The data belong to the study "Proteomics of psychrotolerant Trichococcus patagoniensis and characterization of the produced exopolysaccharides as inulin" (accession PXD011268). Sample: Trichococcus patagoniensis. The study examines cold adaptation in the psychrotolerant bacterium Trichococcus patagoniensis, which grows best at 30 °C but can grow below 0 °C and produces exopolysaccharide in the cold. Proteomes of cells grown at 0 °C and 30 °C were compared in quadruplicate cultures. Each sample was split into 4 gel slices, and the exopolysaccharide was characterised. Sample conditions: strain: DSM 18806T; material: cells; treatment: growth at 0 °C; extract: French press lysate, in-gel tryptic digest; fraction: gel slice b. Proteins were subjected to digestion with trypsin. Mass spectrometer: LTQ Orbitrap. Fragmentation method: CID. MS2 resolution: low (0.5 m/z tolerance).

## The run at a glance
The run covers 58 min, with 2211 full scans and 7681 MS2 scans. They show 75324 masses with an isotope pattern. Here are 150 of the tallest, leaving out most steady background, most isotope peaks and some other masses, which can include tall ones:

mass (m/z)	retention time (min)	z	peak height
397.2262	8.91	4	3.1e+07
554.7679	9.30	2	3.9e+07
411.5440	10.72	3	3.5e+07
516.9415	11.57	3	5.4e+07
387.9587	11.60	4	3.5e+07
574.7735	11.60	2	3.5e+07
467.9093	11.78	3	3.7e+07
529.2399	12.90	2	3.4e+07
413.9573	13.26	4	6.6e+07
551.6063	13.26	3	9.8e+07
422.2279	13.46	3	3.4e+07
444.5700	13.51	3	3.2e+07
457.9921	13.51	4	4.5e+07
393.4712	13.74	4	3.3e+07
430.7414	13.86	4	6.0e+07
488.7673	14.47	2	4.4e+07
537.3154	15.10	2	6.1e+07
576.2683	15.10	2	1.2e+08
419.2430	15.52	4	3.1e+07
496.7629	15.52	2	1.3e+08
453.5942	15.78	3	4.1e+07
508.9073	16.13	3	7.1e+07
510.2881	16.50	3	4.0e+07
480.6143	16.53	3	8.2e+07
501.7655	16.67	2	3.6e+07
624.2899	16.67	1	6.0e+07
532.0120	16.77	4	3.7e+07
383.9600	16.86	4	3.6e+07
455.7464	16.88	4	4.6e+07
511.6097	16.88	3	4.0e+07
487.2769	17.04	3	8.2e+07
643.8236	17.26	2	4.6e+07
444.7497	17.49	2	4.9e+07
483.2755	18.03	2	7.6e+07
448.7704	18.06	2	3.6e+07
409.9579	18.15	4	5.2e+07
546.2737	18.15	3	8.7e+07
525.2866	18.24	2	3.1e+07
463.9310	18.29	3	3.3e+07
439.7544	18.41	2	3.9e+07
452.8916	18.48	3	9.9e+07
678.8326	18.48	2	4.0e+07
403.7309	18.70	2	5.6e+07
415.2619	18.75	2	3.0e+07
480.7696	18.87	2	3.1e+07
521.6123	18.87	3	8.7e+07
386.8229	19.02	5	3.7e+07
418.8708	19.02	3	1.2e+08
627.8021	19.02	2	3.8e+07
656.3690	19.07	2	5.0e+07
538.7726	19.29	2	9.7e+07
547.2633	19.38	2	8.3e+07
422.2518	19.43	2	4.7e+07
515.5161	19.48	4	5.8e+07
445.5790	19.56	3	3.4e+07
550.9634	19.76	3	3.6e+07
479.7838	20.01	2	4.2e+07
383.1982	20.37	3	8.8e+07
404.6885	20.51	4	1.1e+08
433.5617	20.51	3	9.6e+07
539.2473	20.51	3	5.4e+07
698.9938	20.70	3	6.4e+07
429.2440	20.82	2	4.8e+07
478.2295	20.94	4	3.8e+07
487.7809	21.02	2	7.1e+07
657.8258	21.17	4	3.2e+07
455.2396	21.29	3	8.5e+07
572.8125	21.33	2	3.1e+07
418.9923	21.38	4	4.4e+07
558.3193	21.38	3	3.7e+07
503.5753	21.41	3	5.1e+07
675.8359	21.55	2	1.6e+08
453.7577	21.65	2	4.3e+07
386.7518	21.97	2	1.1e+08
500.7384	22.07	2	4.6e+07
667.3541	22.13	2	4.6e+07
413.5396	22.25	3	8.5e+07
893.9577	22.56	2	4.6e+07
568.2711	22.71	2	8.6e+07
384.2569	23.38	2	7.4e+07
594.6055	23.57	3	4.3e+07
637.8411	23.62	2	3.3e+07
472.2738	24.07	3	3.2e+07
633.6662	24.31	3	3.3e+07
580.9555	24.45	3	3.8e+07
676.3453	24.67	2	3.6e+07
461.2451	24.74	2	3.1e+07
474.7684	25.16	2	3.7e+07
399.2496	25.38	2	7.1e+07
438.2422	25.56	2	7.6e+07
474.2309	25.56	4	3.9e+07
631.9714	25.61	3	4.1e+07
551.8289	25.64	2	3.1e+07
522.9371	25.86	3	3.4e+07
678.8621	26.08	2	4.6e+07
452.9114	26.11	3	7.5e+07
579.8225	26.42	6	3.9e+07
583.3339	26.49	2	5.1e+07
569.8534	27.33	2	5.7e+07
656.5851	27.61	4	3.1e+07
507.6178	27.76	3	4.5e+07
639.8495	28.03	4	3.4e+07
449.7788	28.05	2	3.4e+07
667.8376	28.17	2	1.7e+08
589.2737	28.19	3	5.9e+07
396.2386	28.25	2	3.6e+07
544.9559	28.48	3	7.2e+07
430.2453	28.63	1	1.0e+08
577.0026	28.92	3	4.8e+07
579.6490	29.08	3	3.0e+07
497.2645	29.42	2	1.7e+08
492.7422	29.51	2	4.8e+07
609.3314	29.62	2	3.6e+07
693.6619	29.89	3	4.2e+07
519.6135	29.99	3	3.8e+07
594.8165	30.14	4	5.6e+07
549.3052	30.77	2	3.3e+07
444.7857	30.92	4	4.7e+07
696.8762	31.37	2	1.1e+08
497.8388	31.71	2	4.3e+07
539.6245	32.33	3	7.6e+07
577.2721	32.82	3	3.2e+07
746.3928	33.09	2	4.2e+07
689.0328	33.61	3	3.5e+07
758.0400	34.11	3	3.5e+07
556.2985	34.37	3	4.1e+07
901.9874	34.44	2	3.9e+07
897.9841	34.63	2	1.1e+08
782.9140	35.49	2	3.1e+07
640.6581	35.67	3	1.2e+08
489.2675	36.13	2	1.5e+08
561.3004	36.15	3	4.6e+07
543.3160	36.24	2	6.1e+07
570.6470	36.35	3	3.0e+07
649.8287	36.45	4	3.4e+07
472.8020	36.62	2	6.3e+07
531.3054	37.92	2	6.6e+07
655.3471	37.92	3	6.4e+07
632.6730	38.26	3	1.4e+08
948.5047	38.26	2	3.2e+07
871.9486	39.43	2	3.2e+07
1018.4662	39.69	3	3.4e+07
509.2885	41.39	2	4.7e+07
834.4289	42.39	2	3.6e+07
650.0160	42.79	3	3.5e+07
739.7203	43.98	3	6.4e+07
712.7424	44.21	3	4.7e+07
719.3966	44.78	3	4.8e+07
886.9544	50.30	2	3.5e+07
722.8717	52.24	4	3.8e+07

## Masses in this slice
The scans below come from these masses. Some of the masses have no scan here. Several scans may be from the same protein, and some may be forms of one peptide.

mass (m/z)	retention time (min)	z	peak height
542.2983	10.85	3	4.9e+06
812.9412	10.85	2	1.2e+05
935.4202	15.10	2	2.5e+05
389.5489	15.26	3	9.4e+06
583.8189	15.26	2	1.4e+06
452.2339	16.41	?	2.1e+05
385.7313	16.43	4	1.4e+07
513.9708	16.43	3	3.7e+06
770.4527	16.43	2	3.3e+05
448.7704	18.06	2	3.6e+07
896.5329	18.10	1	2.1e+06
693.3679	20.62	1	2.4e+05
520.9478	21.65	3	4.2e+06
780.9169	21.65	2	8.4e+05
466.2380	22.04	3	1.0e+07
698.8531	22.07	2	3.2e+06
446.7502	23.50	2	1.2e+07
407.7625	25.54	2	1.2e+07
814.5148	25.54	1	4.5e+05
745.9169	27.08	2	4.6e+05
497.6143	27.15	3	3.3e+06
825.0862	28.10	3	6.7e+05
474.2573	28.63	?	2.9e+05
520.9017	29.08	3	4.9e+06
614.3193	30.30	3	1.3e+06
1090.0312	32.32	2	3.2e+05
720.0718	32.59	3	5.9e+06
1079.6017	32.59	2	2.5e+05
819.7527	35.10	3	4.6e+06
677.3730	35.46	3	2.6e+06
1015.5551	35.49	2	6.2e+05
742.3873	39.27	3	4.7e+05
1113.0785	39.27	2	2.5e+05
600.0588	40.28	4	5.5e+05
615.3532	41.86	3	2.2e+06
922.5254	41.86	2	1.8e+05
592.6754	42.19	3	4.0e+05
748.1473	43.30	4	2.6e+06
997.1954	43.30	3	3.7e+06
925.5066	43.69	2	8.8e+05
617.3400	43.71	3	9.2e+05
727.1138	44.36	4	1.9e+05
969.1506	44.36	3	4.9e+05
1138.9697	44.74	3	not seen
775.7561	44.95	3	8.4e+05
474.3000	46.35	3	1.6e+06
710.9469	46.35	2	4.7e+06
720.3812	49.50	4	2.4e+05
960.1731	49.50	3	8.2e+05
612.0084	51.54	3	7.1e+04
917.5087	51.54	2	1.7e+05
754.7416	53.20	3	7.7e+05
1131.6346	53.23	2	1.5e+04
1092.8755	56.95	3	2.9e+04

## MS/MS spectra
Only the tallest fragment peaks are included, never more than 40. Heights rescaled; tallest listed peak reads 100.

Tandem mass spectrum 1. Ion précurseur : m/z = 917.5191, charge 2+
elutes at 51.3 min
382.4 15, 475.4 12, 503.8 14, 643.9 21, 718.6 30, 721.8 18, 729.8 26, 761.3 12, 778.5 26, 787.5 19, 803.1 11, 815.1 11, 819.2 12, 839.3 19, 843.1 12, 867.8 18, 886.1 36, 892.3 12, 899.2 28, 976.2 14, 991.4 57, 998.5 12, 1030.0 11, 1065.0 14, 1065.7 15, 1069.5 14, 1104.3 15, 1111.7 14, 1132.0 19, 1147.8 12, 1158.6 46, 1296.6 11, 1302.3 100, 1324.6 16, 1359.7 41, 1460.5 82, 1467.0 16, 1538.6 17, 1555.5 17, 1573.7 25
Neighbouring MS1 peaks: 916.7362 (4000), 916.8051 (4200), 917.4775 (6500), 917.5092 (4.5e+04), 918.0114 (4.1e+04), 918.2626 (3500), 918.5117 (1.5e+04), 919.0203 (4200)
Peak assignments: 721.8 y14-18^2 | 778.5 y15-18^2 | 787.5 y15^2 | 843.1 b8 | 892.3 y8 | 991.4 y9 | 1104.3 y10 | 1302.3 y12 | 1359.7 y13 | 1460.5 y14 | 1538.6 b15-18 | 1573.7 y15
Sequences that fit:
1. IFLTGPTLVETVDVAMK (90%)
Source protein: Ribonuclease J (rnj, A0A2T5IRE2)

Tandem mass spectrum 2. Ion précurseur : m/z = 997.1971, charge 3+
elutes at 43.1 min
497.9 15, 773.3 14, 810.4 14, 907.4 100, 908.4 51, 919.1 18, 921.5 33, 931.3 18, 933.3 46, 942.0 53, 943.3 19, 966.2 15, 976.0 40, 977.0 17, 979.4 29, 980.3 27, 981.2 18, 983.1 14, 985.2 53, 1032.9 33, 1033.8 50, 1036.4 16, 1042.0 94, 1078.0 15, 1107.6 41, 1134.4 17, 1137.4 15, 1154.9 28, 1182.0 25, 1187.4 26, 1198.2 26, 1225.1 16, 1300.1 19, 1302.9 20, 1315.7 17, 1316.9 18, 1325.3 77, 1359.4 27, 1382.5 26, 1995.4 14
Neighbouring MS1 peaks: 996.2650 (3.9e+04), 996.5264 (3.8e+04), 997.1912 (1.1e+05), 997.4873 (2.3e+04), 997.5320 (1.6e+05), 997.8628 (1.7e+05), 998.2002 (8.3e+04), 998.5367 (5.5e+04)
Peak assignments: 497.9 y10^2 | 773.3 y15-18^2 or y15-17^2 | 810.4 y8 | 907.4 y9 or y17^2 | 921.5 y25^3 | 942.0 b16^2 | 1032.9 b18-18^2 | 1036.4 y19^2 | 1042.0 b18^2 | 1107.6 y11 | 1154.9 b21^2 | 1182.0 y21^2 | 1198.2 b22^2 | 1302.9 b24^2 or y13-17 | 1325.3 y24^2
Sequences that fit:
1. NLITGEQYEESYDKLVLSPGASPILPR (90%)
Source protein: NADPH-dependent 2,4-dienoyl-CoA reductase/sulfur reductase-like enzyme (C8U37_10848, A0A2T5IKY5)

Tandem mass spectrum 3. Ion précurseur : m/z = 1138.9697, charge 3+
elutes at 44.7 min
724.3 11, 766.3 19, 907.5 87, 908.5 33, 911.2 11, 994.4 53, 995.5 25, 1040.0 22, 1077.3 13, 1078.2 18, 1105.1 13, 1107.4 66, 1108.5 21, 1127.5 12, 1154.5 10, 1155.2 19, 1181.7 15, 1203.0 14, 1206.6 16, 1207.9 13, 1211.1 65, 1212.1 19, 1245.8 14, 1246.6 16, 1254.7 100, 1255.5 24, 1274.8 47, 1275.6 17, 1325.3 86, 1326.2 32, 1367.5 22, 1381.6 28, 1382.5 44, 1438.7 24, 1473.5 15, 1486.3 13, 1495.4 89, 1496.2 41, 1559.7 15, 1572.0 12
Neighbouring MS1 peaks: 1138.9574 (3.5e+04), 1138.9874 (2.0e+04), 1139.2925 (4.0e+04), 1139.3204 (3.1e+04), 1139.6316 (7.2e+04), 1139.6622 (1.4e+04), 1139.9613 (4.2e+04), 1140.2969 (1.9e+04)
Relative to scan 2, the neutral mass is about 425.32 Da heavier. Shared peaks include that scan's y11 and y24^2. Shifted by that mass, divided by the ion's charge: that scan's b16^2 to 1154.5 (b20^2 here), b18^2 to 1254.7 (b22^2 here), b21^2 to 1367.5 (b25^2 here).
Peak assignments: 724.3 y14^2 | 766.3 b7 | 907.5 y9 | 908.5 y9 13C | 994.4 y10 | 995.5 y10 13C | 1105.1 b19^2 | 1107.4 y11 | 1108.5 y11 13C | 1154.5 b20^2 | 1181.7 y21^2 or b11 | 1206.6 y12 | 1211.1 b21^2 | 1245.8 b22-18^2 or y22^2 | 1254.7 b22^2 | 1274.8 y23^2 | 1325.3 y24^2 | 1367.5 b25^2 | 1381.6 y25^2 | 1438.7 y26^2 | 1473.5 b13 | 1486.3 y27-18^2 | 1495.4 y27^2 | 1559.7 y28^2
Sequences that fit:
1. IAIKNLITGEQYEESYDKLVLSPGASPILPR (99%)
Source protein: NADPH-dependent 2,4-dienoyl-CoA reductase/sulfur reductase-like enzyme (C8U37_10848, A0A2T5IKY5)

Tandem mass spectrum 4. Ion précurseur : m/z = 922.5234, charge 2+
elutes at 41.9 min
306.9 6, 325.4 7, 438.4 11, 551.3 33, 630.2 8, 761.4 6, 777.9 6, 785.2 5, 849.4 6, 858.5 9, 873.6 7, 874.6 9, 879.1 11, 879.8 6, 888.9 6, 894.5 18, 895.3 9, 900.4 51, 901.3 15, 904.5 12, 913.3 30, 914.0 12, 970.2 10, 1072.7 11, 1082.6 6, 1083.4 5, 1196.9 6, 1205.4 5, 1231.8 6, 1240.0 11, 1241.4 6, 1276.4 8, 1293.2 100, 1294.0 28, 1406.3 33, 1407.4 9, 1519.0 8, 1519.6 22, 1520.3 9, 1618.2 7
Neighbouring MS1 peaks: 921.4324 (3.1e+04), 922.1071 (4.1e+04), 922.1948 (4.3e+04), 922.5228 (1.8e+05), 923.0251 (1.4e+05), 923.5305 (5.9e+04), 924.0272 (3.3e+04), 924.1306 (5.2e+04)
Peak assignments: 325.4 b3 | 438.4 b4 or y3 | 551.3 b5 | 761.4 b7 | 858.5 y15^2 | 874.6 b8 | 913.3 parent-18^2 | 970.2 y8 | 1083.4 y9 | 1519.6 y13
Sequences that fit:
1. KPVILPIIMEASNYQK (99%)
Source protein: Ribonuclease J (rnj, A0A2T5IRE2)

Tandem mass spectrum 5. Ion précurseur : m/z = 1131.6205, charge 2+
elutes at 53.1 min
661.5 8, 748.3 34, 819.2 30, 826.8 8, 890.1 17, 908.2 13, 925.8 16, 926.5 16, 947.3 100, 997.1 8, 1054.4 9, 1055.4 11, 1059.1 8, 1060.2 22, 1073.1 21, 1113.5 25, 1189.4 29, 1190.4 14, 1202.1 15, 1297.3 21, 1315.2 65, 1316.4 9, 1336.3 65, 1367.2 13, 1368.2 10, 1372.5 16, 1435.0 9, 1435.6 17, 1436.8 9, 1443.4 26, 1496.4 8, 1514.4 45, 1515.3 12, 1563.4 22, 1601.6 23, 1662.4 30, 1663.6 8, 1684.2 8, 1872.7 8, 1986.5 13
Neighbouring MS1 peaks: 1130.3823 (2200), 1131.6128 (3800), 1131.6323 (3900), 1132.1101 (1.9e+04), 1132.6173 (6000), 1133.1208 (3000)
Peak assignments: 748.3 y7 | 819.2 y8 | 890.1 y9 | 908.2 b10-18 | 947.3 y10 | 997.1 y20^2 | 1055.4 b11-18 | 1060.2 y11 | 1073.1 b11 | 1189.4 y12 | 1190.4 y12 13C | 1297.3 b13-18 | 1315.2 b13 | 1316.4 b13 13C | 1336.3 y13 | 1372.5 b14 | 1435.6 y14 | 1436.8 y14 13C | 1443.4 b15 | 1496.4 b16-18 | 1514.4 b16 | 1515.3 b16 13C | 1563.4 y15 | 1601.6 b17 | 1662.4 y16 | 1663.6 y16 13C | 1872.7 b20
Sequences that fit:
1. GVIGSSVVQVFELGAASTGLNEK (90%)
Source protein: NADPH-dependent 2,4-dienoyl-CoA reductase/sulfur reductase-like enzyme (C8U37_10848, A0A2T5IKY5)

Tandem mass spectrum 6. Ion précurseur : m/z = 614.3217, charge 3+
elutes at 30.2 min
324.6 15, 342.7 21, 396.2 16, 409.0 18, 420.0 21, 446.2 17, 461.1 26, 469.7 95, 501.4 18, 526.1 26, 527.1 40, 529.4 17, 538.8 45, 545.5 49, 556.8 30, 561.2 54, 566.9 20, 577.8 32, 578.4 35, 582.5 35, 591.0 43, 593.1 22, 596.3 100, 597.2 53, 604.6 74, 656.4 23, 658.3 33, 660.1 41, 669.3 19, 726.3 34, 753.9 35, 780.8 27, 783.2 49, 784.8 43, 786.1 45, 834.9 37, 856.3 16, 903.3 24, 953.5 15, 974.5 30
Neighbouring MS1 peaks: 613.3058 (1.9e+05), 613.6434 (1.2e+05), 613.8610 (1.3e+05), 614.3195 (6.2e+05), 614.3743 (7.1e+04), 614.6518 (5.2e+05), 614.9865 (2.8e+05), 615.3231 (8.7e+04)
Peak assignments: 461.1 b9-17^2 or b9-18^2 | 469.7 b9^2 | 561.2 y5 | 591.0 b11^2 | 660.1 y6 | 669.3 b13^2 | 726.3 b14^2 | 783.2 y15^2 | 903.3 y8 | 974.5 y9
Sequences that fit:
1. M(ox)QAAHAQLANEVGIPFK (99%)
Source protein: Ribonuclease J (rnj, A0A2T5IRE2)

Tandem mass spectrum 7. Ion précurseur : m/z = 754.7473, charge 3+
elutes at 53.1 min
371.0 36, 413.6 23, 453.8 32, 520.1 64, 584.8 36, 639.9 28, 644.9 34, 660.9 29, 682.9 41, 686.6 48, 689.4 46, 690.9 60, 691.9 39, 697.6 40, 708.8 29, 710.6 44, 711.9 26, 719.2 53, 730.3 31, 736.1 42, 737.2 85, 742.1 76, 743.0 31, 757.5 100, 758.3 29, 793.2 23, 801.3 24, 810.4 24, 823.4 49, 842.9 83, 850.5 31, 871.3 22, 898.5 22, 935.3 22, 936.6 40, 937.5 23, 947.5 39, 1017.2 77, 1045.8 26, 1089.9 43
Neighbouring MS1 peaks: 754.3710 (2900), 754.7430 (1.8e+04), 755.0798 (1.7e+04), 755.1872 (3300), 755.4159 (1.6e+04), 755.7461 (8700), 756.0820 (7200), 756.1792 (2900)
Peak assignments: 801.3 b17^2 or y8-18 | 810.4 b9-17 | 898.5 a10 | 947.5 y10
Sequences that fit:
1. GVIGSSVVQVFELGAASTGLNEK (60%)
2. another sequence or form (40%)
Source protein: NADPH-dependent 2,4-dienoyl-CoA reductase/sulfur reductase-like enzyme (C8U37_10848, A0A2T5IKY5), if the peptide is right

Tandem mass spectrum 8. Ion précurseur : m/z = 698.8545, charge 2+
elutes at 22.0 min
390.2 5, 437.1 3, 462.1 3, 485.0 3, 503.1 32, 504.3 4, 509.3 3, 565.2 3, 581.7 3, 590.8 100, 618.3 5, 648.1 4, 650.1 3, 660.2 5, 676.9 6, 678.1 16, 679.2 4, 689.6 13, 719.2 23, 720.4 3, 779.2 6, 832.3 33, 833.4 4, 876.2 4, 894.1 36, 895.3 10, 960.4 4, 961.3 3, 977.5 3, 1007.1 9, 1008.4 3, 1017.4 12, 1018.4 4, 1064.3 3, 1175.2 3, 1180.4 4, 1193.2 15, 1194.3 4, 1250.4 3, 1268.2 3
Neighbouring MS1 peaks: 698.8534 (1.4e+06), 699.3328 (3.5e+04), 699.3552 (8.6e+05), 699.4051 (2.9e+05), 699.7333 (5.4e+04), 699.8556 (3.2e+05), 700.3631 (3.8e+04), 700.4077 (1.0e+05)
Peak assignments: 437.1 b4 | 485.0 y5-18 | 503.1 y5 | 504.3 y5 13C | 509.3 y10^2 | 565.2 b5 | 590.8 y11^2 | 618.3 y6 | 648.1 y12^2 | 650.1 a6 | 660.2 b6-18 | 678.1 b6 | 679.2 b6 13C | 689.6 parent-18^2 | 719.2 y7 | 720.4 y7 13C | 779.2 b7 | 832.3 y8 | 833.4 y8 13C | 876.2 b8-18 | 894.1 b8 | 895.3 b8 13C | 960.4 y9 | 961.3 y9 13C | 1007.1 b9 | 1017.4 y10 | 1018.4 y10 13C | 1064.3 b10 | 1180.4 y11 | 1193.2 b11 | 1194.3 b11 13C | 1250.4 b12
Sequences that fit:
1. TDYGKITDIGEGK (99%)
Source protein: Ribonuclease J (rnj, A0A2T5IRE2)

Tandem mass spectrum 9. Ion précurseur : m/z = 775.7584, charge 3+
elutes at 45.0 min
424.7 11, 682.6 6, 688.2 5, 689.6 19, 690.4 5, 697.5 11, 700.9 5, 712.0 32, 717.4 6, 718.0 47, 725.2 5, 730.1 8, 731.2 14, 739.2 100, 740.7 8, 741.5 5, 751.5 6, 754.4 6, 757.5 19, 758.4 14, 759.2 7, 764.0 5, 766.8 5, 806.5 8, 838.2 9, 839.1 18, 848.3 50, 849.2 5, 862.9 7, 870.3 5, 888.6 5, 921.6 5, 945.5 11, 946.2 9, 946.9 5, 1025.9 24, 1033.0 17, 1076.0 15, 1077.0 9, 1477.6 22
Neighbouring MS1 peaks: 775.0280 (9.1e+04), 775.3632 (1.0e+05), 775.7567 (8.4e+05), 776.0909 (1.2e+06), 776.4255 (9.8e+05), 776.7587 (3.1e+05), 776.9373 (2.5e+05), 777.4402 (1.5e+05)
Peak assignments: 424.7 y7^2 | 690.4 b11^2 | 697.5 b6-17 | 731.2 b12-17^2 | 739.2 b12^2 | 751.5 y6 | 806.5 y13^2 | 848.3 y7 | 849.2 y7 13C | 862.9 y14^2 | 870.3 b7 | 1033.0 y17^2 | 1076.0 b18^2 | 1477.6 b12
Sequences that fit:
1. LM(ox)INLLRPTYFVPVQGEYR (90%)
Source protein: Ribonuclease J (rnj, A0A2T5IRE2)

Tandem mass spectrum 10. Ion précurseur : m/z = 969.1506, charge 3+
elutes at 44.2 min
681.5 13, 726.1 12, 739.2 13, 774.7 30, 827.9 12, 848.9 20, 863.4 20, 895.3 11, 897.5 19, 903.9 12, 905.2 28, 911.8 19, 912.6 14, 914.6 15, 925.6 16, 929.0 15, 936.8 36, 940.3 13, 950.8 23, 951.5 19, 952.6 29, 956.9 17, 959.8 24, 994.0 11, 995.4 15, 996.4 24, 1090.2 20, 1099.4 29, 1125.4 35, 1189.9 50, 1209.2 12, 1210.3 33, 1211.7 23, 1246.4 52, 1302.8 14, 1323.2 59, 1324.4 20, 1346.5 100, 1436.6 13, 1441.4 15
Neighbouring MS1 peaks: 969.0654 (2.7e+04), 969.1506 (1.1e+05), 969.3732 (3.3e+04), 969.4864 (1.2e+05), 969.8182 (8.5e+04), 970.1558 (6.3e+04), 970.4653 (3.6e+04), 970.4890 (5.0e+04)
Peak assignments: 739.2 y12^2 | 774.7 y13^2 | 827.9 b15-18^2 | 848.9 y14^2 | 905.2 y15^2 | 951.5 b9-18 | 1090.2 y18^2 or b19-18^2 | 1099.4 b19^2 | 1125.4 y19^2 or b20-18^2 | 1189.9 y20^2 | 1246.4 y21^2 or b22-18^2 | 1346.5 y23^2
Sequences that fit:
1. NVSLIEAQNQIM(ox)APFDFDM(ox)AQILHK (90%)
Source protein: NADPH-dependent 2,4-dienoyl-CoA reductase/sulfur reductase-like enzyme (C8U37_10848, A0A2T5IKY5)

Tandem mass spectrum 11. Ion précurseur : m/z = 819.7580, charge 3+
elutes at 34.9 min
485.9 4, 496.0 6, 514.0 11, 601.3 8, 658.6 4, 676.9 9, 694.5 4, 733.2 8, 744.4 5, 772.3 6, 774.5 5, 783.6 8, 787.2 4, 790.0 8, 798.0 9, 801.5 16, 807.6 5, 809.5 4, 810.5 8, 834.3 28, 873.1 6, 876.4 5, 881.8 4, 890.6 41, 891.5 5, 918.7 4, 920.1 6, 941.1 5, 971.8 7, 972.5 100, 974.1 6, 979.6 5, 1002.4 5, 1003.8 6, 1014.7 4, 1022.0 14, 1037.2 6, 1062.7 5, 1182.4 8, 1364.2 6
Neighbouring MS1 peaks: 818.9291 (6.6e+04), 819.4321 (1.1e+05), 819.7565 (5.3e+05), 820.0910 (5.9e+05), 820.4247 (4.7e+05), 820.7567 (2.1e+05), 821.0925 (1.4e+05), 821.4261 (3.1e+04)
Peak assignments: 496.0 b5-18 | 514.0 b5 | 676.9 b6 | 733.2 y14^2 | 783.6 y15^2 | 790.0 b7 | 834.3 y16^2 | 890.6 y17^2 | 972.5 y18^2 | 1022.0 y19^2
Sequences that fit:
1. EGDLVYITTTPSTAMETTVAKTK (90%)
Source protein: Ribonuclease J (rnj, A0A2T5IRE2)

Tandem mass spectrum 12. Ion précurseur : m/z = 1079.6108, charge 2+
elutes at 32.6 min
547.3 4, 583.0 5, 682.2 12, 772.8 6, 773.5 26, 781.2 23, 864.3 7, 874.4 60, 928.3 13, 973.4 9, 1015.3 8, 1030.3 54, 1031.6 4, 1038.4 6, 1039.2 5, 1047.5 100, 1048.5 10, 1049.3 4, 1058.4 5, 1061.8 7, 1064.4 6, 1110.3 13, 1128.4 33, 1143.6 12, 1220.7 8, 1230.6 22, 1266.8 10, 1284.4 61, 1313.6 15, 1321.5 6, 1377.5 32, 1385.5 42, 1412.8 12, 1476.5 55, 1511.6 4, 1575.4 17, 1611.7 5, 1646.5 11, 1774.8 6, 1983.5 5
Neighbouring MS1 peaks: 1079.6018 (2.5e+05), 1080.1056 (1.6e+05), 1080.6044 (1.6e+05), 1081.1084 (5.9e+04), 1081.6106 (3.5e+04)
Peak assignments: 583.0 b6 | 682.2 b7 | 773.5 y7 | 781.2 b8 | 874.4 y8 | 928.3 b9 | 973.4 y9 | 1015.3 b10 | 1030.3 y10 | 1110.3 b11-18 | 1128.4 b11 | 1143.6 y11 | 1230.6 y12 | 1284.4 b13 | 1377.5 y13 | 1385.5 b14 | 1476.5 y14 | 1575.4 y15 | 1611.7 b16 | 1646.5 y16 | 1774.8 y17
Sequences that fit:
1. KIAAQAVVM(ox)SIGVTPETSLAR (99%)
Source protein: NADPH-dependent 2,4-dienoyl-CoA reductase/sulfur reductase-like enzyme (C8U37_10848, A0A2T5IKY5)

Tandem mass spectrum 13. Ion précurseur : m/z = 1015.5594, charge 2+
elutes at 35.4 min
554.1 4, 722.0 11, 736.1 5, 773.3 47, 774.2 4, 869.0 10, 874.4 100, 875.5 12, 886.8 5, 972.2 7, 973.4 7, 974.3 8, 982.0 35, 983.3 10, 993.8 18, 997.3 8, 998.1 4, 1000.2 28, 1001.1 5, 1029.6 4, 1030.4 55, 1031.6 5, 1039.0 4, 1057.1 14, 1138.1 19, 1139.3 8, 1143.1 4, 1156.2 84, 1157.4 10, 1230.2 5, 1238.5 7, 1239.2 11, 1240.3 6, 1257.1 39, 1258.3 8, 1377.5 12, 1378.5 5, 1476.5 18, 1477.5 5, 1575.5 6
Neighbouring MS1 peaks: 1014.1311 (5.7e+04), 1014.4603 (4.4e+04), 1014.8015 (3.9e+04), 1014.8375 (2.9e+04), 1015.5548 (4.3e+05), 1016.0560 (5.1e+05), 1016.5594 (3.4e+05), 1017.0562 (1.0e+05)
Compared with scan 12, the neutral mass is about 128.10 Da lighter. Recurring here: that scan's y7, y8, y10, y13, y14 and y15. Moved by the same mass: that scan's b7 to 554.1 (b6 here), b11 to 1000.2 (b10 here), b13 to 1156.2 (b12 here).
Peak assignments: 554.1 b6 | 773.3 y7 | 774.2 y7 13C | 869.0 b9-18 | 874.4 y8 | 875.5 y8 13C | 983.3 b10-17 | 1000.2 b10 | 1001.1 b10 13C | 1030.4 y10 | 1031.6 y10 13C | 1057.1 b11 | 1156.2 b12 | 1157.4 b12 13C | 1377.5 y13 | 1378.5 y13 13C | 1476.5 y14 | 1477.5 y14 13C | 1575.5 y15
Sequences that fit:
1. IAAQAVVM(ox)SIGVTPETSLAR (90%)
Source protein: NADPH-dependent 2,4-dienoyl-CoA reductase/sulfur reductase-like enzyme (C8U37_10848, A0A2T5IKY5)

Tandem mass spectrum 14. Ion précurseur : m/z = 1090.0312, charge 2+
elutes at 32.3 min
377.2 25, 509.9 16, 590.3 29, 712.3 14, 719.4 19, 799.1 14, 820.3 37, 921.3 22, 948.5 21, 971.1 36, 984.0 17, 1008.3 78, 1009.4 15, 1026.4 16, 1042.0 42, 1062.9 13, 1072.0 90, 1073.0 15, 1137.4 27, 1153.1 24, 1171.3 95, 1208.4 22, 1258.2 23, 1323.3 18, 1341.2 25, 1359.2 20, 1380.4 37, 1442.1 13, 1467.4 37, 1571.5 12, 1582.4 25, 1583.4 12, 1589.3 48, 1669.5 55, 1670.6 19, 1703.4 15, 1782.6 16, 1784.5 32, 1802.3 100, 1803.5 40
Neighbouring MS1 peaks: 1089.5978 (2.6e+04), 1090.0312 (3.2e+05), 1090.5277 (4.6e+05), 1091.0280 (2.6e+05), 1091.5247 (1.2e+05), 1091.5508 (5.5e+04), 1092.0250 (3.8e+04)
Peak assignments: 377.2 y3 | 509.9 b5 | 590.3 y5 | 712.3 b7 | 719.4 y6 | 799.1 b8 | 820.3 y7 | 921.3 y8 | 948.5 y18^2 | 971.1 b10 | 984.0 y19^2 | 1008.3 y9 | 1009.4 y9 13C | 1137.4 y10 | 1171.3 b12 | 1208.4 y11 | 1323.3 y12 | 1380.4 y13 | 1467.4 y14 | 1571.5 b16-18 | 1582.4 y15 | 1583.4 y15 13C | 1589.3 b16 | 1669.5 y16 | 1670.6 y16 13C | 1703.4 b17 | 1782.6 y17
Sequences that fit:
1. VLALLSDSGDAESTTENVSDR (99%)
Source protein: Ribonuclease J (rnj, A0A2T5IRE2)

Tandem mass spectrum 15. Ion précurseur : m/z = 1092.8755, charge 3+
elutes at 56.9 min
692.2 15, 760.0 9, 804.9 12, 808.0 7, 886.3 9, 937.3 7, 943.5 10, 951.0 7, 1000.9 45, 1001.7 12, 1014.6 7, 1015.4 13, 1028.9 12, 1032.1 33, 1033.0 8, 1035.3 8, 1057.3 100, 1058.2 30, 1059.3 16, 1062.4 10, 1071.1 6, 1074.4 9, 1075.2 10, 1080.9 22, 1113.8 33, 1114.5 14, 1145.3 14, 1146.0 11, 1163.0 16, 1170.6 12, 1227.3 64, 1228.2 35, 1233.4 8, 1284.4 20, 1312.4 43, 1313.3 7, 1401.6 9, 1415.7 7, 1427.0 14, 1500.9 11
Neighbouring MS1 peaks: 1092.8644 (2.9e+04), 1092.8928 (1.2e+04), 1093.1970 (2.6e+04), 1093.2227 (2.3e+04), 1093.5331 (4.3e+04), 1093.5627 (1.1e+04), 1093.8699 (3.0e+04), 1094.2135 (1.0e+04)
Peak assignments: 692.2 b6-18 | 808.0 y15^2 | 886.3 y17^2 | 937.3 b8 | 943.5 y18^2 | 1000.9 y19^2 or y28^3 | 1014.6 b19-18^2 | 1057.3 y20^2 | 1080.9 b20^2 | 1113.8 y21^2 | 1170.6 y22^2 | 1227.3 y23^2 | 1284.4 y24^2 | 1312.4 y25^2 | 1427.0 y27^2 | 1500.9 y28^2
Sequences that fit:
1. EM(ox)M(ox)DNGINLILDDGVQAIADDAIELQSGRK (90%)
Source protein: NADPH-dependent 2,4-dienoyl-CoA reductase/sulfur reductase-like enzyme (C8U37_10848, A0A2T5IKY5)

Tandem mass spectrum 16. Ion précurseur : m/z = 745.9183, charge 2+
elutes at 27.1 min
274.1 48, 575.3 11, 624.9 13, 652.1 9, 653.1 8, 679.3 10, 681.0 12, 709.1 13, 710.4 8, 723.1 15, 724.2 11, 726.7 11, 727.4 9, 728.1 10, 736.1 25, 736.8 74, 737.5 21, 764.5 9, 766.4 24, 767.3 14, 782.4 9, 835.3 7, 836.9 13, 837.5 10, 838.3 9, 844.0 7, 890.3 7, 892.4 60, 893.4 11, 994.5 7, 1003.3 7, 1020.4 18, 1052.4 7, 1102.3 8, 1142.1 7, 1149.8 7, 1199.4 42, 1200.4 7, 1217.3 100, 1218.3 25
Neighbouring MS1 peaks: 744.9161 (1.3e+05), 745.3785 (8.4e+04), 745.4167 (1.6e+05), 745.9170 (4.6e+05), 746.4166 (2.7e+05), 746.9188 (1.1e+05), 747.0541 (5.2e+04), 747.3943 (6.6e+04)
Peak assignments: 274.1 y2 | 575.3 y10^2 | 624.9 y11^2 | 727.4 b7 | 736.8 parent-18^2 | 764.5 y6 | 835.3 y7 | 890.3 b8 | 892.4 y8 | 893.4 y8 13C | 1020.4 y9 | 1199.4 b11-18 | 1217.3 b11 | 1218.3 b11 13C
Sequences that fit:
1. ELVEKGAYIVDVR (99%)
Source protein: NADPH-dependent 2,4-dienoyl-CoA reductase/sulfur reductase-like enzyme (C8U37_10848, A0A2T5IKY5)

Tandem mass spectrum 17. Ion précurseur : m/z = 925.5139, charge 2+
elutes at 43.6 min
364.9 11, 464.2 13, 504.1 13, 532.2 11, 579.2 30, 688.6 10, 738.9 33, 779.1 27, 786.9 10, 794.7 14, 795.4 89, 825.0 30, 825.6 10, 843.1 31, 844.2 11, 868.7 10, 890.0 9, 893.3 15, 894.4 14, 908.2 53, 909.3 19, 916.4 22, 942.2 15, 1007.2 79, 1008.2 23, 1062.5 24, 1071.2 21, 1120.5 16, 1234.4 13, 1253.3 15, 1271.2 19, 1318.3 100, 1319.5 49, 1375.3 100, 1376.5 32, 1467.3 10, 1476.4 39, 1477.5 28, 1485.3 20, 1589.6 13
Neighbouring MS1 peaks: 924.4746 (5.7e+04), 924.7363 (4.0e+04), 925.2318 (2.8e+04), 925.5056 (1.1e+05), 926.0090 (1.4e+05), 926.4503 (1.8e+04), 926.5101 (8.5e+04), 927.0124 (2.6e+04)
Against scan 1, this peptide measures about 15.99 Da heavier. Shared peaks include that scan's b8. Moved by the same mass: that scan's y8 to 908.2, y9 to 1007.2, y10 to 1120.5, y12 to 1318.3, y13 to 1375.3.
Peak assignments: 364.9 y3 | 464.2 y4 | 504.1 y9^2 or a5 | 532.2 b5 | 579.2 y5 | 688.6 y13^2 | 738.9 y14^2 | 779.1 y7 | 795.4 y15^2 | 843.1 b8 | 844.2 b8 13C | 868.7 y16^2 | 908.2 y8 | 909.3 y8 13C | 916.4 parent-18^2 | 942.2 b9 | 1007.2 y9 | 1008.2 y9 13C | 1071.2 b10 | 1120.5 y10 | 1253.3 b12-18 | 1271.2 b12 | 1318.3 y12 | 1319.5 y12 13C | 1375.3 y13 | 1376.5 y13 13C | 1467.3 b14-18 | 1476.4 y14 | 1477.5 y14 13C | 1589.6 y15
Sequences that fit:
1. IFLTGPTLVETVDVAM(ox)K (99%)
Source protein: Ribonuclease J (rnj, A0A2T5IRE2)

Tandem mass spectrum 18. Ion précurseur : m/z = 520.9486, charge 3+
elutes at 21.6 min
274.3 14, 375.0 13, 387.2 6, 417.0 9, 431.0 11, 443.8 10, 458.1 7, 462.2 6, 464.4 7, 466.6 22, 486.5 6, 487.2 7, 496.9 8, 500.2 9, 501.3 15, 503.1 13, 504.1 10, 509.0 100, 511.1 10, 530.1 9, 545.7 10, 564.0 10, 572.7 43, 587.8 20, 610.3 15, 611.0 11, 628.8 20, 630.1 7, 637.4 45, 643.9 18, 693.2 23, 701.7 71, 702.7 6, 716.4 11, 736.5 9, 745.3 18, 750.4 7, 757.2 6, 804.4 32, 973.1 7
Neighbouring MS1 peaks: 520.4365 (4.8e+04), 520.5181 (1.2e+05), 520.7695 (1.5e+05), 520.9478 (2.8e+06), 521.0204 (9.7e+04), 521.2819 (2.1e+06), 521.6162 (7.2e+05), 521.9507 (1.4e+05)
Peak assignments: 274.3 y2 | 387.2 y3 | 417.0 b4 | 443.8 b8^2 | 466.6 y8^2 | 487.2 b9^2 | 501.3 y4 | 530.1 b5 | 564.0 y10-18^2 | 572.7 y10^2 | 587.8 b11^2 | 637.4 y11^2 | 701.7 y12^2 | 736.5 y13-18^2 | 745.3 y13^2 | 757.2 b7 | 804.4 y7
Sequences that fit:
1. ASEELVKESSNIVR (99%)
Source protein: Ribonuclease J (rnj, A0A2T5IRE2)

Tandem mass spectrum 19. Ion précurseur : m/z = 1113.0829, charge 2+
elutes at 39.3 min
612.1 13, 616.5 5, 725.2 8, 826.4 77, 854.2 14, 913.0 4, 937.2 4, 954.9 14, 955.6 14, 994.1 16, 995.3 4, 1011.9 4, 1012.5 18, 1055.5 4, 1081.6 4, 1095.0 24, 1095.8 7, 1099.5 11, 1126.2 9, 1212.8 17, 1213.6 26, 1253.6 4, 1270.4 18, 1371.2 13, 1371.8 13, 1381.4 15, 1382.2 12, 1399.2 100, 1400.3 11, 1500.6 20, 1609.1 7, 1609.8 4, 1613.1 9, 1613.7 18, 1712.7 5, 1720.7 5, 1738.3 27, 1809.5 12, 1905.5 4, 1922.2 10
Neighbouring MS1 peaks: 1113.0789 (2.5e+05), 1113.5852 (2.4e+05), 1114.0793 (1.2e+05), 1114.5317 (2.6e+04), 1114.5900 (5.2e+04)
Peak assignments: 612.1 b6 | 616.5 y5 | 725.2 b7 | 826.4 y7 | 854.2 b8 | 955.6 y8 or b9 | 1012.5 y9 or b10 | 1055.5 y20^2 | 1081.6 y10-18 | 1099.5 y10 | 1213.6 y11 or b12 | 1270.4 b13 or y12 | 1371.8 y13 | 1381.4 b14-18 | 1500.6 y14 | 1609.8 b16 | 1613.7 y15 | 1712.7 y16 | 1720.7 b17-18
Sequences that fit:
1. DGQVLVLETGNSGEPLEALQR (99%)
Source protein: Ribonuclease J (rnj, A0A2T5IRE2)

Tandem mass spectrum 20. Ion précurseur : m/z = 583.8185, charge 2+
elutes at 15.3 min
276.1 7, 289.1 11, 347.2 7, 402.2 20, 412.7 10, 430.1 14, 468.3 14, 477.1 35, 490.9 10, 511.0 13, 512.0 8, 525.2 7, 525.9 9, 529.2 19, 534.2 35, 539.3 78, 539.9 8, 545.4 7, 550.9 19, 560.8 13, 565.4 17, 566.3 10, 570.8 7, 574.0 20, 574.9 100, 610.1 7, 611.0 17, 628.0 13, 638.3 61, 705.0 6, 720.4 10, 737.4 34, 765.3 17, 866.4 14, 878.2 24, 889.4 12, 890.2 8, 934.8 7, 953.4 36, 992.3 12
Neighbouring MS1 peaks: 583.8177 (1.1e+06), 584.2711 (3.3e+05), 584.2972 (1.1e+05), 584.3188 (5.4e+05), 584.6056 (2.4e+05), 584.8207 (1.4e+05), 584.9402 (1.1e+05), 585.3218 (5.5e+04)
Peak assignments: 289.1 y2 | 402.2 y3 | 430.1 b4 | 468.3 y8-18^2 | 477.1 y8^2 | 525.2 y9-18^2 | 529.2 b5 | 534.2 y9^2 | 539.3 y4 | 574.9 parent-18^2 | 638.3 y5 | 720.4 y6-17 | 737.4 y6 | 765.3 b7 | 866.4 y7 | 953.4 y8 | 992.3 b9
Sequences that fit:
1. VNSEVVHINR (99%)
Source protein: NADPH-dependent 2,4-dienoyl-CoA reductase/sulfur reductase-like enzyme (C8U37_10848, A0A2T5IKY5)

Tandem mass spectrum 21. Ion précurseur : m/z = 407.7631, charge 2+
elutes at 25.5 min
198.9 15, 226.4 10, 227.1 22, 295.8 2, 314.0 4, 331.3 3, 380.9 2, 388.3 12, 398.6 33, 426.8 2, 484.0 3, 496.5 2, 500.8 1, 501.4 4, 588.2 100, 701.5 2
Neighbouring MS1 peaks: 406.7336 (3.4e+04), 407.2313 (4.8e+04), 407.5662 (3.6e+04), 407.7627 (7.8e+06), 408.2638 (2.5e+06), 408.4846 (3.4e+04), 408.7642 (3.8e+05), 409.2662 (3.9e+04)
Peak assignments: 227.1 b2 | 331.3 y3 | 388.3 y4 | 398.6 parent-18^2 | 501.4 y5 | 588.2 y6 | 701.5 y7
Sequences that fit:
1. IISLGGVR (99%)
Source protein: Ribonuclease J (rnj, A0A2T5IRE2)

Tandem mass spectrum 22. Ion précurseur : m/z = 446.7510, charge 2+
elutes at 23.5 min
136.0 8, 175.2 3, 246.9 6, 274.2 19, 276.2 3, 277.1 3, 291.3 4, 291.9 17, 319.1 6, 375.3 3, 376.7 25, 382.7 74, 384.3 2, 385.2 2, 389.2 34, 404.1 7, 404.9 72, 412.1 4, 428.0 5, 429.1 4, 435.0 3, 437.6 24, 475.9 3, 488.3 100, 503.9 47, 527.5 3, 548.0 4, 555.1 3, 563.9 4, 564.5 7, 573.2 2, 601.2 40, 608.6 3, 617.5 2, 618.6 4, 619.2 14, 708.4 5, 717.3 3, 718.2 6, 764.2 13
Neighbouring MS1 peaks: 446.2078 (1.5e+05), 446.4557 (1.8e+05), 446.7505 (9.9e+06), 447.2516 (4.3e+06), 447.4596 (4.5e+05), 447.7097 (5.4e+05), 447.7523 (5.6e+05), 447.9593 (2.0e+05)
Against scan 16, this peptide measures about 598.33 Da lighter. Recurring here: that scan's y2 and y6. Moved by the same mass: scan 16's b8 to 291.9 (b3 here), b11 to 619.2 (b6 here).
Peak assignments: 136.0 imm(Y) | 274.2 y2 | 291.9 b3 | 382.7 y6^2 | 389.2 y3 | 404.9 b4 | 437.6 parent-18^2 | 488.3 y4 | 503.9 b5 | 601.2 y5 | 619.2 b6 | 718.2 b7 | 764.2 y6
Sequences that fit:
1. GAYIVDVR (99%)
Source protein: NADPH-dependent 2,4-dienoyl-CoA reductase/sulfur reductase-like enzyme (C8U37_10848, A0A2T5IKY5)

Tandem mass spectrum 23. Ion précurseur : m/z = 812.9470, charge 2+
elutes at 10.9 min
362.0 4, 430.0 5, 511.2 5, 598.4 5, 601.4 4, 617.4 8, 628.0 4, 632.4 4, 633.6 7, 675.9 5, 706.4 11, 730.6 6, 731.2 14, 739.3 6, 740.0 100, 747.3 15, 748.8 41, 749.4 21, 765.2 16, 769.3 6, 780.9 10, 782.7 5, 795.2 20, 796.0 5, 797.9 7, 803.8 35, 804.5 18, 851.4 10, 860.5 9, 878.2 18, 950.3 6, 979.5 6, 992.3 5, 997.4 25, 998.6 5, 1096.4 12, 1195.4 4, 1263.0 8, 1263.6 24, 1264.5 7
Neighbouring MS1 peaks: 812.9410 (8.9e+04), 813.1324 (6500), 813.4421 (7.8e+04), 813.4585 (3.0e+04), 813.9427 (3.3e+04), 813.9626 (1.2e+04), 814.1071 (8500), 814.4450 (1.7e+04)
Compared with scan 20, the neutral mass is about 458.26 Da heavier. Recurring here: that scan's b4, b7 and b9. Moved by the same mass, divided by the ion's charge: scan 20's y2 to 747.3 (y6 here), y4 to 997.4 (y8 here), y5 to 1096.4 (y9 here), y6 to 1195.4 (y10 here), y8^2 to 706.4 (y12^2 here).
Peak assignments: 362.0 y3 | 430.0 b4 | 511.2 b5-18 | 598.4 y10^2 | 628.0 b6 | 706.4 y12^2 | 740.0 b13^2 | 747.3 y6 | 765.2 b7 | 803.8 parent-18^2 | 860.5 y7 or b8-18 | 878.2 b8 | 979.5 y8-18 | 992.3 b9 | 997.4 y8 | 1096.4 y9 | 1195.4 y10 | 1263.6 b11 | 1264.5 b11 13C
Sequences that fit:
1. VNSEVVHINRDSKK (99%)
Source protein: NADPH-dependent 2,4-dienoyl-CoA reductase/sulfur reductase-like enzyme (C8U37_10848, A0A2T5IKY5)

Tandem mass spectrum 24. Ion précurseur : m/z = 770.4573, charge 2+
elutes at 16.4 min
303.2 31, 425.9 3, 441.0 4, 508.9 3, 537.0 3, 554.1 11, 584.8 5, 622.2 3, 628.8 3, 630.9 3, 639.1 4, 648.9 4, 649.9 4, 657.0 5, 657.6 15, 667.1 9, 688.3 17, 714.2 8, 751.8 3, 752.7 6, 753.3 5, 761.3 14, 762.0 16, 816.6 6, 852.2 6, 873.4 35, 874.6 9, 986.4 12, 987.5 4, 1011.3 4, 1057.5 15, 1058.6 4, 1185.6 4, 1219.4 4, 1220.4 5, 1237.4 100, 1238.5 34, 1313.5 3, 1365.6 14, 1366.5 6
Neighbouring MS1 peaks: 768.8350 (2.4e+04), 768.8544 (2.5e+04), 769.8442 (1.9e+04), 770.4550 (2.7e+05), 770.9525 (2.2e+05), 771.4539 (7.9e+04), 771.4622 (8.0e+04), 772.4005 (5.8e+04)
Peak assignments: 303.2 y2 | 537.0 b6-17 | 554.1 b6 | 628.8 y12^2 | 657.6 y13^2 | 667.1 b7 | 688.3 y6 | 761.3 parent-18^2 | 852.2 b9 | 873.4 y8 | 874.6 y8 13C | 986.4 y9 | 987.5 y9 13C | 1057.5 y10 | 1058.6 y10 13C | 1185.6 y11 | 1219.4 b13-18 | 1220.4 b13-17 | 1237.4 b13 | 1238.5 b13 13C | 1313.5 y13 | 1365.6 b14 | 1366.5 b14 13C
Sequences that fit:
1. ILGAQAIGKGNVDKR (99%)
Source protein: NADPH-dependent 2,4-dienoyl-CoA reductase/sulfur reductase-like enzyme (C8U37_10848, A0A2T5IKY5)

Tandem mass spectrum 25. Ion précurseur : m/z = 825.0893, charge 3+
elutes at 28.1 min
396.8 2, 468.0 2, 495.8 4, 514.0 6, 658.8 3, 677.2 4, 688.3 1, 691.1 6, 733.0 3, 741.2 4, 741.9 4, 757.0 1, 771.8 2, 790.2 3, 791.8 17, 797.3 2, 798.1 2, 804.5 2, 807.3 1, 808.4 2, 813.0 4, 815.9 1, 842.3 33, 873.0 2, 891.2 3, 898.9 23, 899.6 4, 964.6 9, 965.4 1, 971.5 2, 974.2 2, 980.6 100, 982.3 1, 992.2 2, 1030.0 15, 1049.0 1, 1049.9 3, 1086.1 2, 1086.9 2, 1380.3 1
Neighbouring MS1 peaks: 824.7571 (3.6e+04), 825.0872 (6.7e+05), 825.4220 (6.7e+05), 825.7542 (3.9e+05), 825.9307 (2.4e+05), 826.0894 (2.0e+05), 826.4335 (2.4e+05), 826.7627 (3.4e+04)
Compared with scan 11, this peptide measures about 15.99 Da heavier. Recurring here: that scan's b5, b6 and b7. Shifted by that mass, divided by the ion's charge: that scan's y14^2 to 741.2, y15^2 to 791.8, y16^2 to 842.3, y17^2 to 898.9, y18^2 to 980.6.
Peak assignments: 514.0 b5 | 677.2 b6 | 691.1 y13^2 | 741.2 y14^2 | 790.2 b7 | 791.8 y15^2 | 842.3 y16^2 | 891.2 b8 | 898.9 y17^2 | 964.6 b18^2 | 971.5 y18-18^2 | 980.6 y18^2 | 1030.0 y19^2 | 1086.9 y20^2
Sequences that fit:
1. EGDLVYITTTPSTAM(ox)ETTVAKTK (90%)
Source protein: Ribonuclease J (rnj, A0A2T5IRE2)

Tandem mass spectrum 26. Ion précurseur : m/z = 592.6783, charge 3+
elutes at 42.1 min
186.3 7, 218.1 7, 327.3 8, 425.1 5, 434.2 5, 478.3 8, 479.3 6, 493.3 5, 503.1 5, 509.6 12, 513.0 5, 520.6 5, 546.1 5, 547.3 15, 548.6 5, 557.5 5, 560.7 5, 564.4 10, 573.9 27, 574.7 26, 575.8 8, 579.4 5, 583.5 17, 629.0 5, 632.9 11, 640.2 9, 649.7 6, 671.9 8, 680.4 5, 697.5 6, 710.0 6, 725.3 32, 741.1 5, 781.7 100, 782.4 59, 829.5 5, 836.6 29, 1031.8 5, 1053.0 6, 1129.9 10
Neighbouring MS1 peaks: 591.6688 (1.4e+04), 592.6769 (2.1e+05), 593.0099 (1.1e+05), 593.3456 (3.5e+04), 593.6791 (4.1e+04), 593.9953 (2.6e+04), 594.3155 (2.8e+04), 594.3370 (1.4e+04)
Peak assignments: no assignments
Sequences that fit: unknown

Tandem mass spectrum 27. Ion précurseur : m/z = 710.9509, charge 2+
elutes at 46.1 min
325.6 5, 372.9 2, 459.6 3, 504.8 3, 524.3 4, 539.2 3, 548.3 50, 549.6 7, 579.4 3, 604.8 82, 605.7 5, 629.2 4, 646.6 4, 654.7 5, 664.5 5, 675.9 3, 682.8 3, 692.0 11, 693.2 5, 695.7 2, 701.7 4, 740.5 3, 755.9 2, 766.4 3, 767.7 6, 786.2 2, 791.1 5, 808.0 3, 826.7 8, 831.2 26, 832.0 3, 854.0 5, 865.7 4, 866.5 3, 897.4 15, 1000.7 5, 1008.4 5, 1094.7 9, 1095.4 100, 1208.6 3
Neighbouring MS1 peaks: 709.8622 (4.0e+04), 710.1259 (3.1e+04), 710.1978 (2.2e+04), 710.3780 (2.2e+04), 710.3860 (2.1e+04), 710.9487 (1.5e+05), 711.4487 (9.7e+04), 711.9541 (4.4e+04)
Peak assignments: 524.3 b5 | 548.3 y10^2 | 604.8 y11^2 | 831.2 b8-18 | 897.4 y8 | 1095.4 y10 | 1208.6 y11
Sequences that fit:
1. LVLPTPDLLVNVK (90%)
Source protein: Ribonuclease J (rnj, A0A2T5IRE2)

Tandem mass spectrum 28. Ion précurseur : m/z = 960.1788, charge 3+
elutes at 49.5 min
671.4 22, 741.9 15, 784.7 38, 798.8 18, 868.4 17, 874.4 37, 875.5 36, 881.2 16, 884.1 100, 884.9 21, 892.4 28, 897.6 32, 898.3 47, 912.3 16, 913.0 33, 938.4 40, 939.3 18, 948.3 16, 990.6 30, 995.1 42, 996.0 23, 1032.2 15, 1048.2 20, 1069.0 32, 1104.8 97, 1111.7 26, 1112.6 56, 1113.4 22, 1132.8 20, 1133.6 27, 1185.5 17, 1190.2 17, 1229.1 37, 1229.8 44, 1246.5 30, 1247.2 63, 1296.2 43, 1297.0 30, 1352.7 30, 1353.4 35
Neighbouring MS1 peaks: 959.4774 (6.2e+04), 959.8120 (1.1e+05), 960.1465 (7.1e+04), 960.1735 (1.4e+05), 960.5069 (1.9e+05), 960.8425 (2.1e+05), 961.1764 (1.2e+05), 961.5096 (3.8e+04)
Peak assignments: 671.4 y6 | 784.7 y7 | 798.8 b15^2 | 884.1 b17^2 | 912.3 b18^2 | 990.6 b20^2 | 1048.2 b21^2 | 1104.8 b22^2 | 1112.6 y11 | 1113.4 y11 13C | 1190.2 b24^2 | 1246.5 b25^2 | 1296.2 b26^2 | 1352.7 b27^2
Sequences that fit:
1. M(ox)HM(ox)TGQVPAGNVLIDGIGVGDIGNIVLR (90%)
Source protein: Ribonuclease J (rnj, A0A2T5IRE2)

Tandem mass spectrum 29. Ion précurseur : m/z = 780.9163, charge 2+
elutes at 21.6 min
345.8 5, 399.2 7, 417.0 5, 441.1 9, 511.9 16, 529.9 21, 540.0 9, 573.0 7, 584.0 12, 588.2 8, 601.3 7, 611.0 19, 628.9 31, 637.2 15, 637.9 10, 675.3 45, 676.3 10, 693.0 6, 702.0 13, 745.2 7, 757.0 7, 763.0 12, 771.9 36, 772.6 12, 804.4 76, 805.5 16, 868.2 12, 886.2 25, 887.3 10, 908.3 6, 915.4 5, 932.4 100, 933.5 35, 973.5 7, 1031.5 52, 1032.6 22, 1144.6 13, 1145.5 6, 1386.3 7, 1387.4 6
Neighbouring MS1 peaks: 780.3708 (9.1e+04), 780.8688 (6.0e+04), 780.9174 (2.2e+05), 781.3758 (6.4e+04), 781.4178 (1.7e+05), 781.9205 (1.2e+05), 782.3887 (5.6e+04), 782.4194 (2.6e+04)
Same neutral mass as scan 18, in a different charge state and at about the same time. Recurring here: scan 18's b4, b5, y7, y10^2, y11^2, y12^2 and y13^2.
Peak assignments: 399.2 b4-18 | 417.0 b4 | 511.9 b5-18 | 529.9 b5 | 573.0 y10^2 | 588.2 y5 | 601.3 a6 | 611.0 b6-18 | 628.9 b6 | 637.2 y11^2 | 675.3 y6 | 676.3 y6 13C | 693.0 y12-18^2 | 702.0 y12^2 | 745.2 y13^2 | 771.9 parent-18^2 | 804.4 y7 | 805.5 y7 13C | 868.2 b8-18 | 886.2 b8 | 887.3 b8 13C | 915.4 y8-17 | 932.4 y8 | 933.5 y8 13C | 973.5 b9 | 1031.5 y9 | 1032.6 y9 13C | 1144.6 y10 | 1145.5 y10 13C
Sequences that fit:
1. ASEELVKESSNIVR (99%)
Source protein: Ribonuclease J (rnj, A0A2T5IRE2)

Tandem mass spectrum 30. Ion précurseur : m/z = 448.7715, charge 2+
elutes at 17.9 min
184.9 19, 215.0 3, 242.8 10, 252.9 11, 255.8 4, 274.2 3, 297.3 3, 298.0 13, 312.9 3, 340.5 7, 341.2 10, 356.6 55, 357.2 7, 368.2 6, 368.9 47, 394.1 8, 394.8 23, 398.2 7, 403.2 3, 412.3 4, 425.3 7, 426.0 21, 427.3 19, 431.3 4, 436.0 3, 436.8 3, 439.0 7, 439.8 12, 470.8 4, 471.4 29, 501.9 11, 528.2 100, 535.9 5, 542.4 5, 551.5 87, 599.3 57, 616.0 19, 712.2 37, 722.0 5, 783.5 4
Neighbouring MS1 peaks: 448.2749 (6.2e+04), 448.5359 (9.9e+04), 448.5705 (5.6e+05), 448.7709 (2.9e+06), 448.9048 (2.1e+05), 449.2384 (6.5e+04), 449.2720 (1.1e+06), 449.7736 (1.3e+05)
Peak assignments: 184.9 b2 | 298.0 b3 | 341.2 a4 | 356.6 y7^2 | 368.9 b4 | 426.0 b5 | 439.8 parent-18^2 | 528.2 y5 | 599.3 y6 | 712.2 y7
Sequences that fit:
1. LALAGPAQR (99%)
Source protein: NADPH-dependent 2,4-dienoyl-CoA reductase/sulfur reductase-like enzyme (C8U37_10848, A0A2T5IKY5)

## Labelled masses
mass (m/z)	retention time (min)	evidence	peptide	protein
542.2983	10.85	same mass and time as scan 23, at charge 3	VNSEVVHINRDSKK	NADPH-dependent 2,4-dienoyl-CoA reductase/sulfur reductase-like enzyme (A0A2T5IKY5)
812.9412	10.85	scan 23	VNSEVVHINRDSKK	NADPH-dependent 2,4-dienoyl-CoA reductase/sulfur reductase-like enzyme (A0A2T5IKY5)
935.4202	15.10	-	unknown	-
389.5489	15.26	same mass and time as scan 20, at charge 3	VNSEVVHINR	NADPH-dependent 2,4-dienoyl-CoA reductase/sulfur reductase-like enzyme (A0A2T5IKY5)
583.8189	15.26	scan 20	VNSEVVHINR	NADPH-dependent 2,4-dienoyl-CoA reductase/sulfur reductase-like enzyme (A0A2T5IKY5)
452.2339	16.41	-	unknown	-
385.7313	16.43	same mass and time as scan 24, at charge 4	ILGAQAIGKGNVDKR	NADPH-dependent 2,4-dienoyl-CoA reductase/sulfur reductase-like enzyme (A0A2T5IKY5)
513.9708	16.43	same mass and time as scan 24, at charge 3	ILGAQAIGKGNVDKR	NADPH-dependent 2,4-dienoyl-CoA reductase/sulfur reductase-like enzyme (A0A2T5IKY5)
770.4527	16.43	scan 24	ILGAQAIGKGNVDKR	NADPH-dependent 2,4-dienoyl-CoA reductase/sulfur reductase-like enzyme (A0A2T5IKY5)
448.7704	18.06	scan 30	LALAGPAQR	NADPH-dependent 2,4-dienoyl-CoA reductase/sulfur reductase-like enzyme (A0A2T5IKY5)
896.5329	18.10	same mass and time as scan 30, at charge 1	LALAGPAQR	NADPH-dependent 2,4-dienoyl-CoA reductase/sulfur reductase-like enzyme (A0A2T5IKY5)
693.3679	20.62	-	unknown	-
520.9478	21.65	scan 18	ASEELVKESSNIVR	rnj
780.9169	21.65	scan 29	ASEELVKESSNIVR	rnj
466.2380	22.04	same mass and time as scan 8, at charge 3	TDYGKITDIGEGK	rnj
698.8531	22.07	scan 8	TDYGKITDIGEGK	rnj
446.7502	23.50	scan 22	GAYIVDVR	NADPH-dependent 2,4-dienoyl-CoA reductase/sulfur reductase-like enzyme (A0A2T5IKY5)
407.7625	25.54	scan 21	IISLGGVR	rnj
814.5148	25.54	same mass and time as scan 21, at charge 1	IISLGGVR	rnj
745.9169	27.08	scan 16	ELVEKGAYIVDVR	NADPH-dependent 2,4-dienoyl-CoA reductase/sulfur reductase-like enzyme (A0A2T5IKY5)
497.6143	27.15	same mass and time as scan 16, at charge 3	ELVEKGAYIVDVR	NADPH-dependent 2,4-dienoyl-CoA reductase/sulfur reductase-like enzyme (A0A2T5IKY5)
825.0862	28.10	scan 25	EGDLVYITTTPSTAM(ox)ETTVAKTK	rnj
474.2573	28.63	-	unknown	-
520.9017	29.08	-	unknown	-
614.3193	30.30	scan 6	M(ox)QAAHAQLANEVGIPFK	rnj
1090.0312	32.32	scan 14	VLALLSDSGDAESTTENVSDR	rnj
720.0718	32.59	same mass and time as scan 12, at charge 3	KIAAQAVVM(ox)SIGVTPETSLAR	NADPH-dependent 2,4-dienoyl-CoA reductase/sulfur reductase-like enzyme (A0A2T5IKY5)
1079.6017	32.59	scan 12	KIAAQAVVM(ox)SIGVTPETSLAR	NADPH-dependent 2,4-dienoyl-CoA reductase/sulfur reductase-like enzyme (A0A2T5IKY5)
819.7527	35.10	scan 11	EGDLVYITTTPSTAMETTVAKTK	rnj
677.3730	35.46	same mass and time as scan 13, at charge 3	IAAQAVVM(ox)SIGVTPETSLAR	NADPH-dependent 2,4-dienoyl-CoA reductase/sulfur reductase-like enzyme (A0A2T5IKY5)
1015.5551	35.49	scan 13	IAAQAVVM(ox)SIGVTPETSLAR	NADPH-dependent 2,4-dienoyl-CoA reductase/sulfur reductase-like enzyme (A0A2T5IKY5)
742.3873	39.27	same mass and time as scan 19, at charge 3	DGQVLVLETGNSGEPLEALQR	rnj
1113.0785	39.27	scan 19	DGQVLVLETGNSGEPLEALQR	rnj
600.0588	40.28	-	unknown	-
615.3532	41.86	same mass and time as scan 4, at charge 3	KPVILPIIMEASNYQK	rnj
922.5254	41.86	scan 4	KPVILPIIMEASNYQK	rnj
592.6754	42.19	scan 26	unknown	-
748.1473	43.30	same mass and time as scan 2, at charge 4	NLITGEQYEESYDKLVLSPGASPILPR	NADPH-dependent 2,4-dienoyl-CoA reductase/sulfur reductase-like enzyme (A0A2T5IKY5)
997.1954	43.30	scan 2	NLITGEQYEESYDKLVLSPGASPILPR	NADPH-dependent 2,4-dienoyl-CoA reductase/sulfur reductase-like enzyme (A0A2T5IKY5)
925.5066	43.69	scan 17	IFLTGPTLVETVDVAM(ox)K	rnj
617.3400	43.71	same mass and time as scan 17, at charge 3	IFLTGPTLVETVDVAM(ox)K	rnj
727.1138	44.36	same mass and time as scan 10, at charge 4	NVSLIEAQNQIM(ox)APFDFDM(ox)AQILHK	NADPH-dependent 2,4-dienoyl-CoA reductase/sulfur reductase-like enzyme (A0A2T5IKY5)
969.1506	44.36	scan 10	NVSLIEAQNQIM(ox)APFDFDM(ox)AQILHK	NADPH-dependent 2,4-dienoyl-CoA reductase/sulfur reductase-like enzyme (A0A2T5IKY5)
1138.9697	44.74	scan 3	IAIKNLITGEQYEESYDKLVLSPGASPILPR	NADPH-dependent 2,4-dienoyl-CoA reductase/sulfur reductase-like enzyme (A0A2T5IKY5)
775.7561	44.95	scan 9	LM(ox)INLLRPTYFVPVQGEYR	rnj
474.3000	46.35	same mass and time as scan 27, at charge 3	LVLPTPDLLVNVK	rnj
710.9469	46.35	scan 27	LVLPTPDLLVNVK	rnj
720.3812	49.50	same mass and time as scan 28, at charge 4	M(ox)HM(ox)TGQVPAGNVLIDGIGVGDIGNIVLR	rnj
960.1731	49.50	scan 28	M(ox)HM(ox)TGQVPAGNVLIDGIGVGDIGNIVLR	rnj
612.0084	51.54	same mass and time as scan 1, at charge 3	IFLTGPTLVETVDVAMK	rnj
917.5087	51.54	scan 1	IFLTGPTLVETVDVAMK	rnj
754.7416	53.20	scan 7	GVIGSSVVQVFELGAASTGLNEK (uncertain)	NADPH-dependent 2,4-dienoyl-CoA reductase/sulfur reductase-like enzyme (A0A2T5IKY5), if the peptide is right
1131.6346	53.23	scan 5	GVIGSSVVQVFELGAASTGLNEK	NADPH-dependent 2,4-dienoyl-CoA reductase/sulfur reductase-like enzyme (A0A2T5IKY5)
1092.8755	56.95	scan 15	EM(ox)M(ox)DNGINLILDDGVQAIADDAIELQSGRK	NADPH-dependent 2,4-dienoyl-CoA reductase/sulfur reductase-like enzyme (A0A2T5IKY5)

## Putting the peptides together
- Scans 1, 4, 6, 8, 9, 11, 14, 17, 18, 19, 21, 25, 27, 28 and 29: 12 peptides of Ribonuclease J (rnj, A0A2T5IRE2). These scans cover residues 6-13, 173-206, 249-265, 269-281, 288-308, 321-343, 373-408, 426-453, 493-506 and 542-557 of its 559 residues.
- Scans 2, 3, 5, 10, 12, 13, 15, 16, 20, 22, 23, 24 and 30: 13 peptides of NADPH-dependent 2,4-dienoyl-CoA reductase/sulfur reductase-like enzyme (C8U37_10848, A0A2T5IKY5). These scans cover residues 78-122, 178-252, 297-305, 323-345, 387-401 and 461-473 of its 565 residues. Scan 7 may belong here too.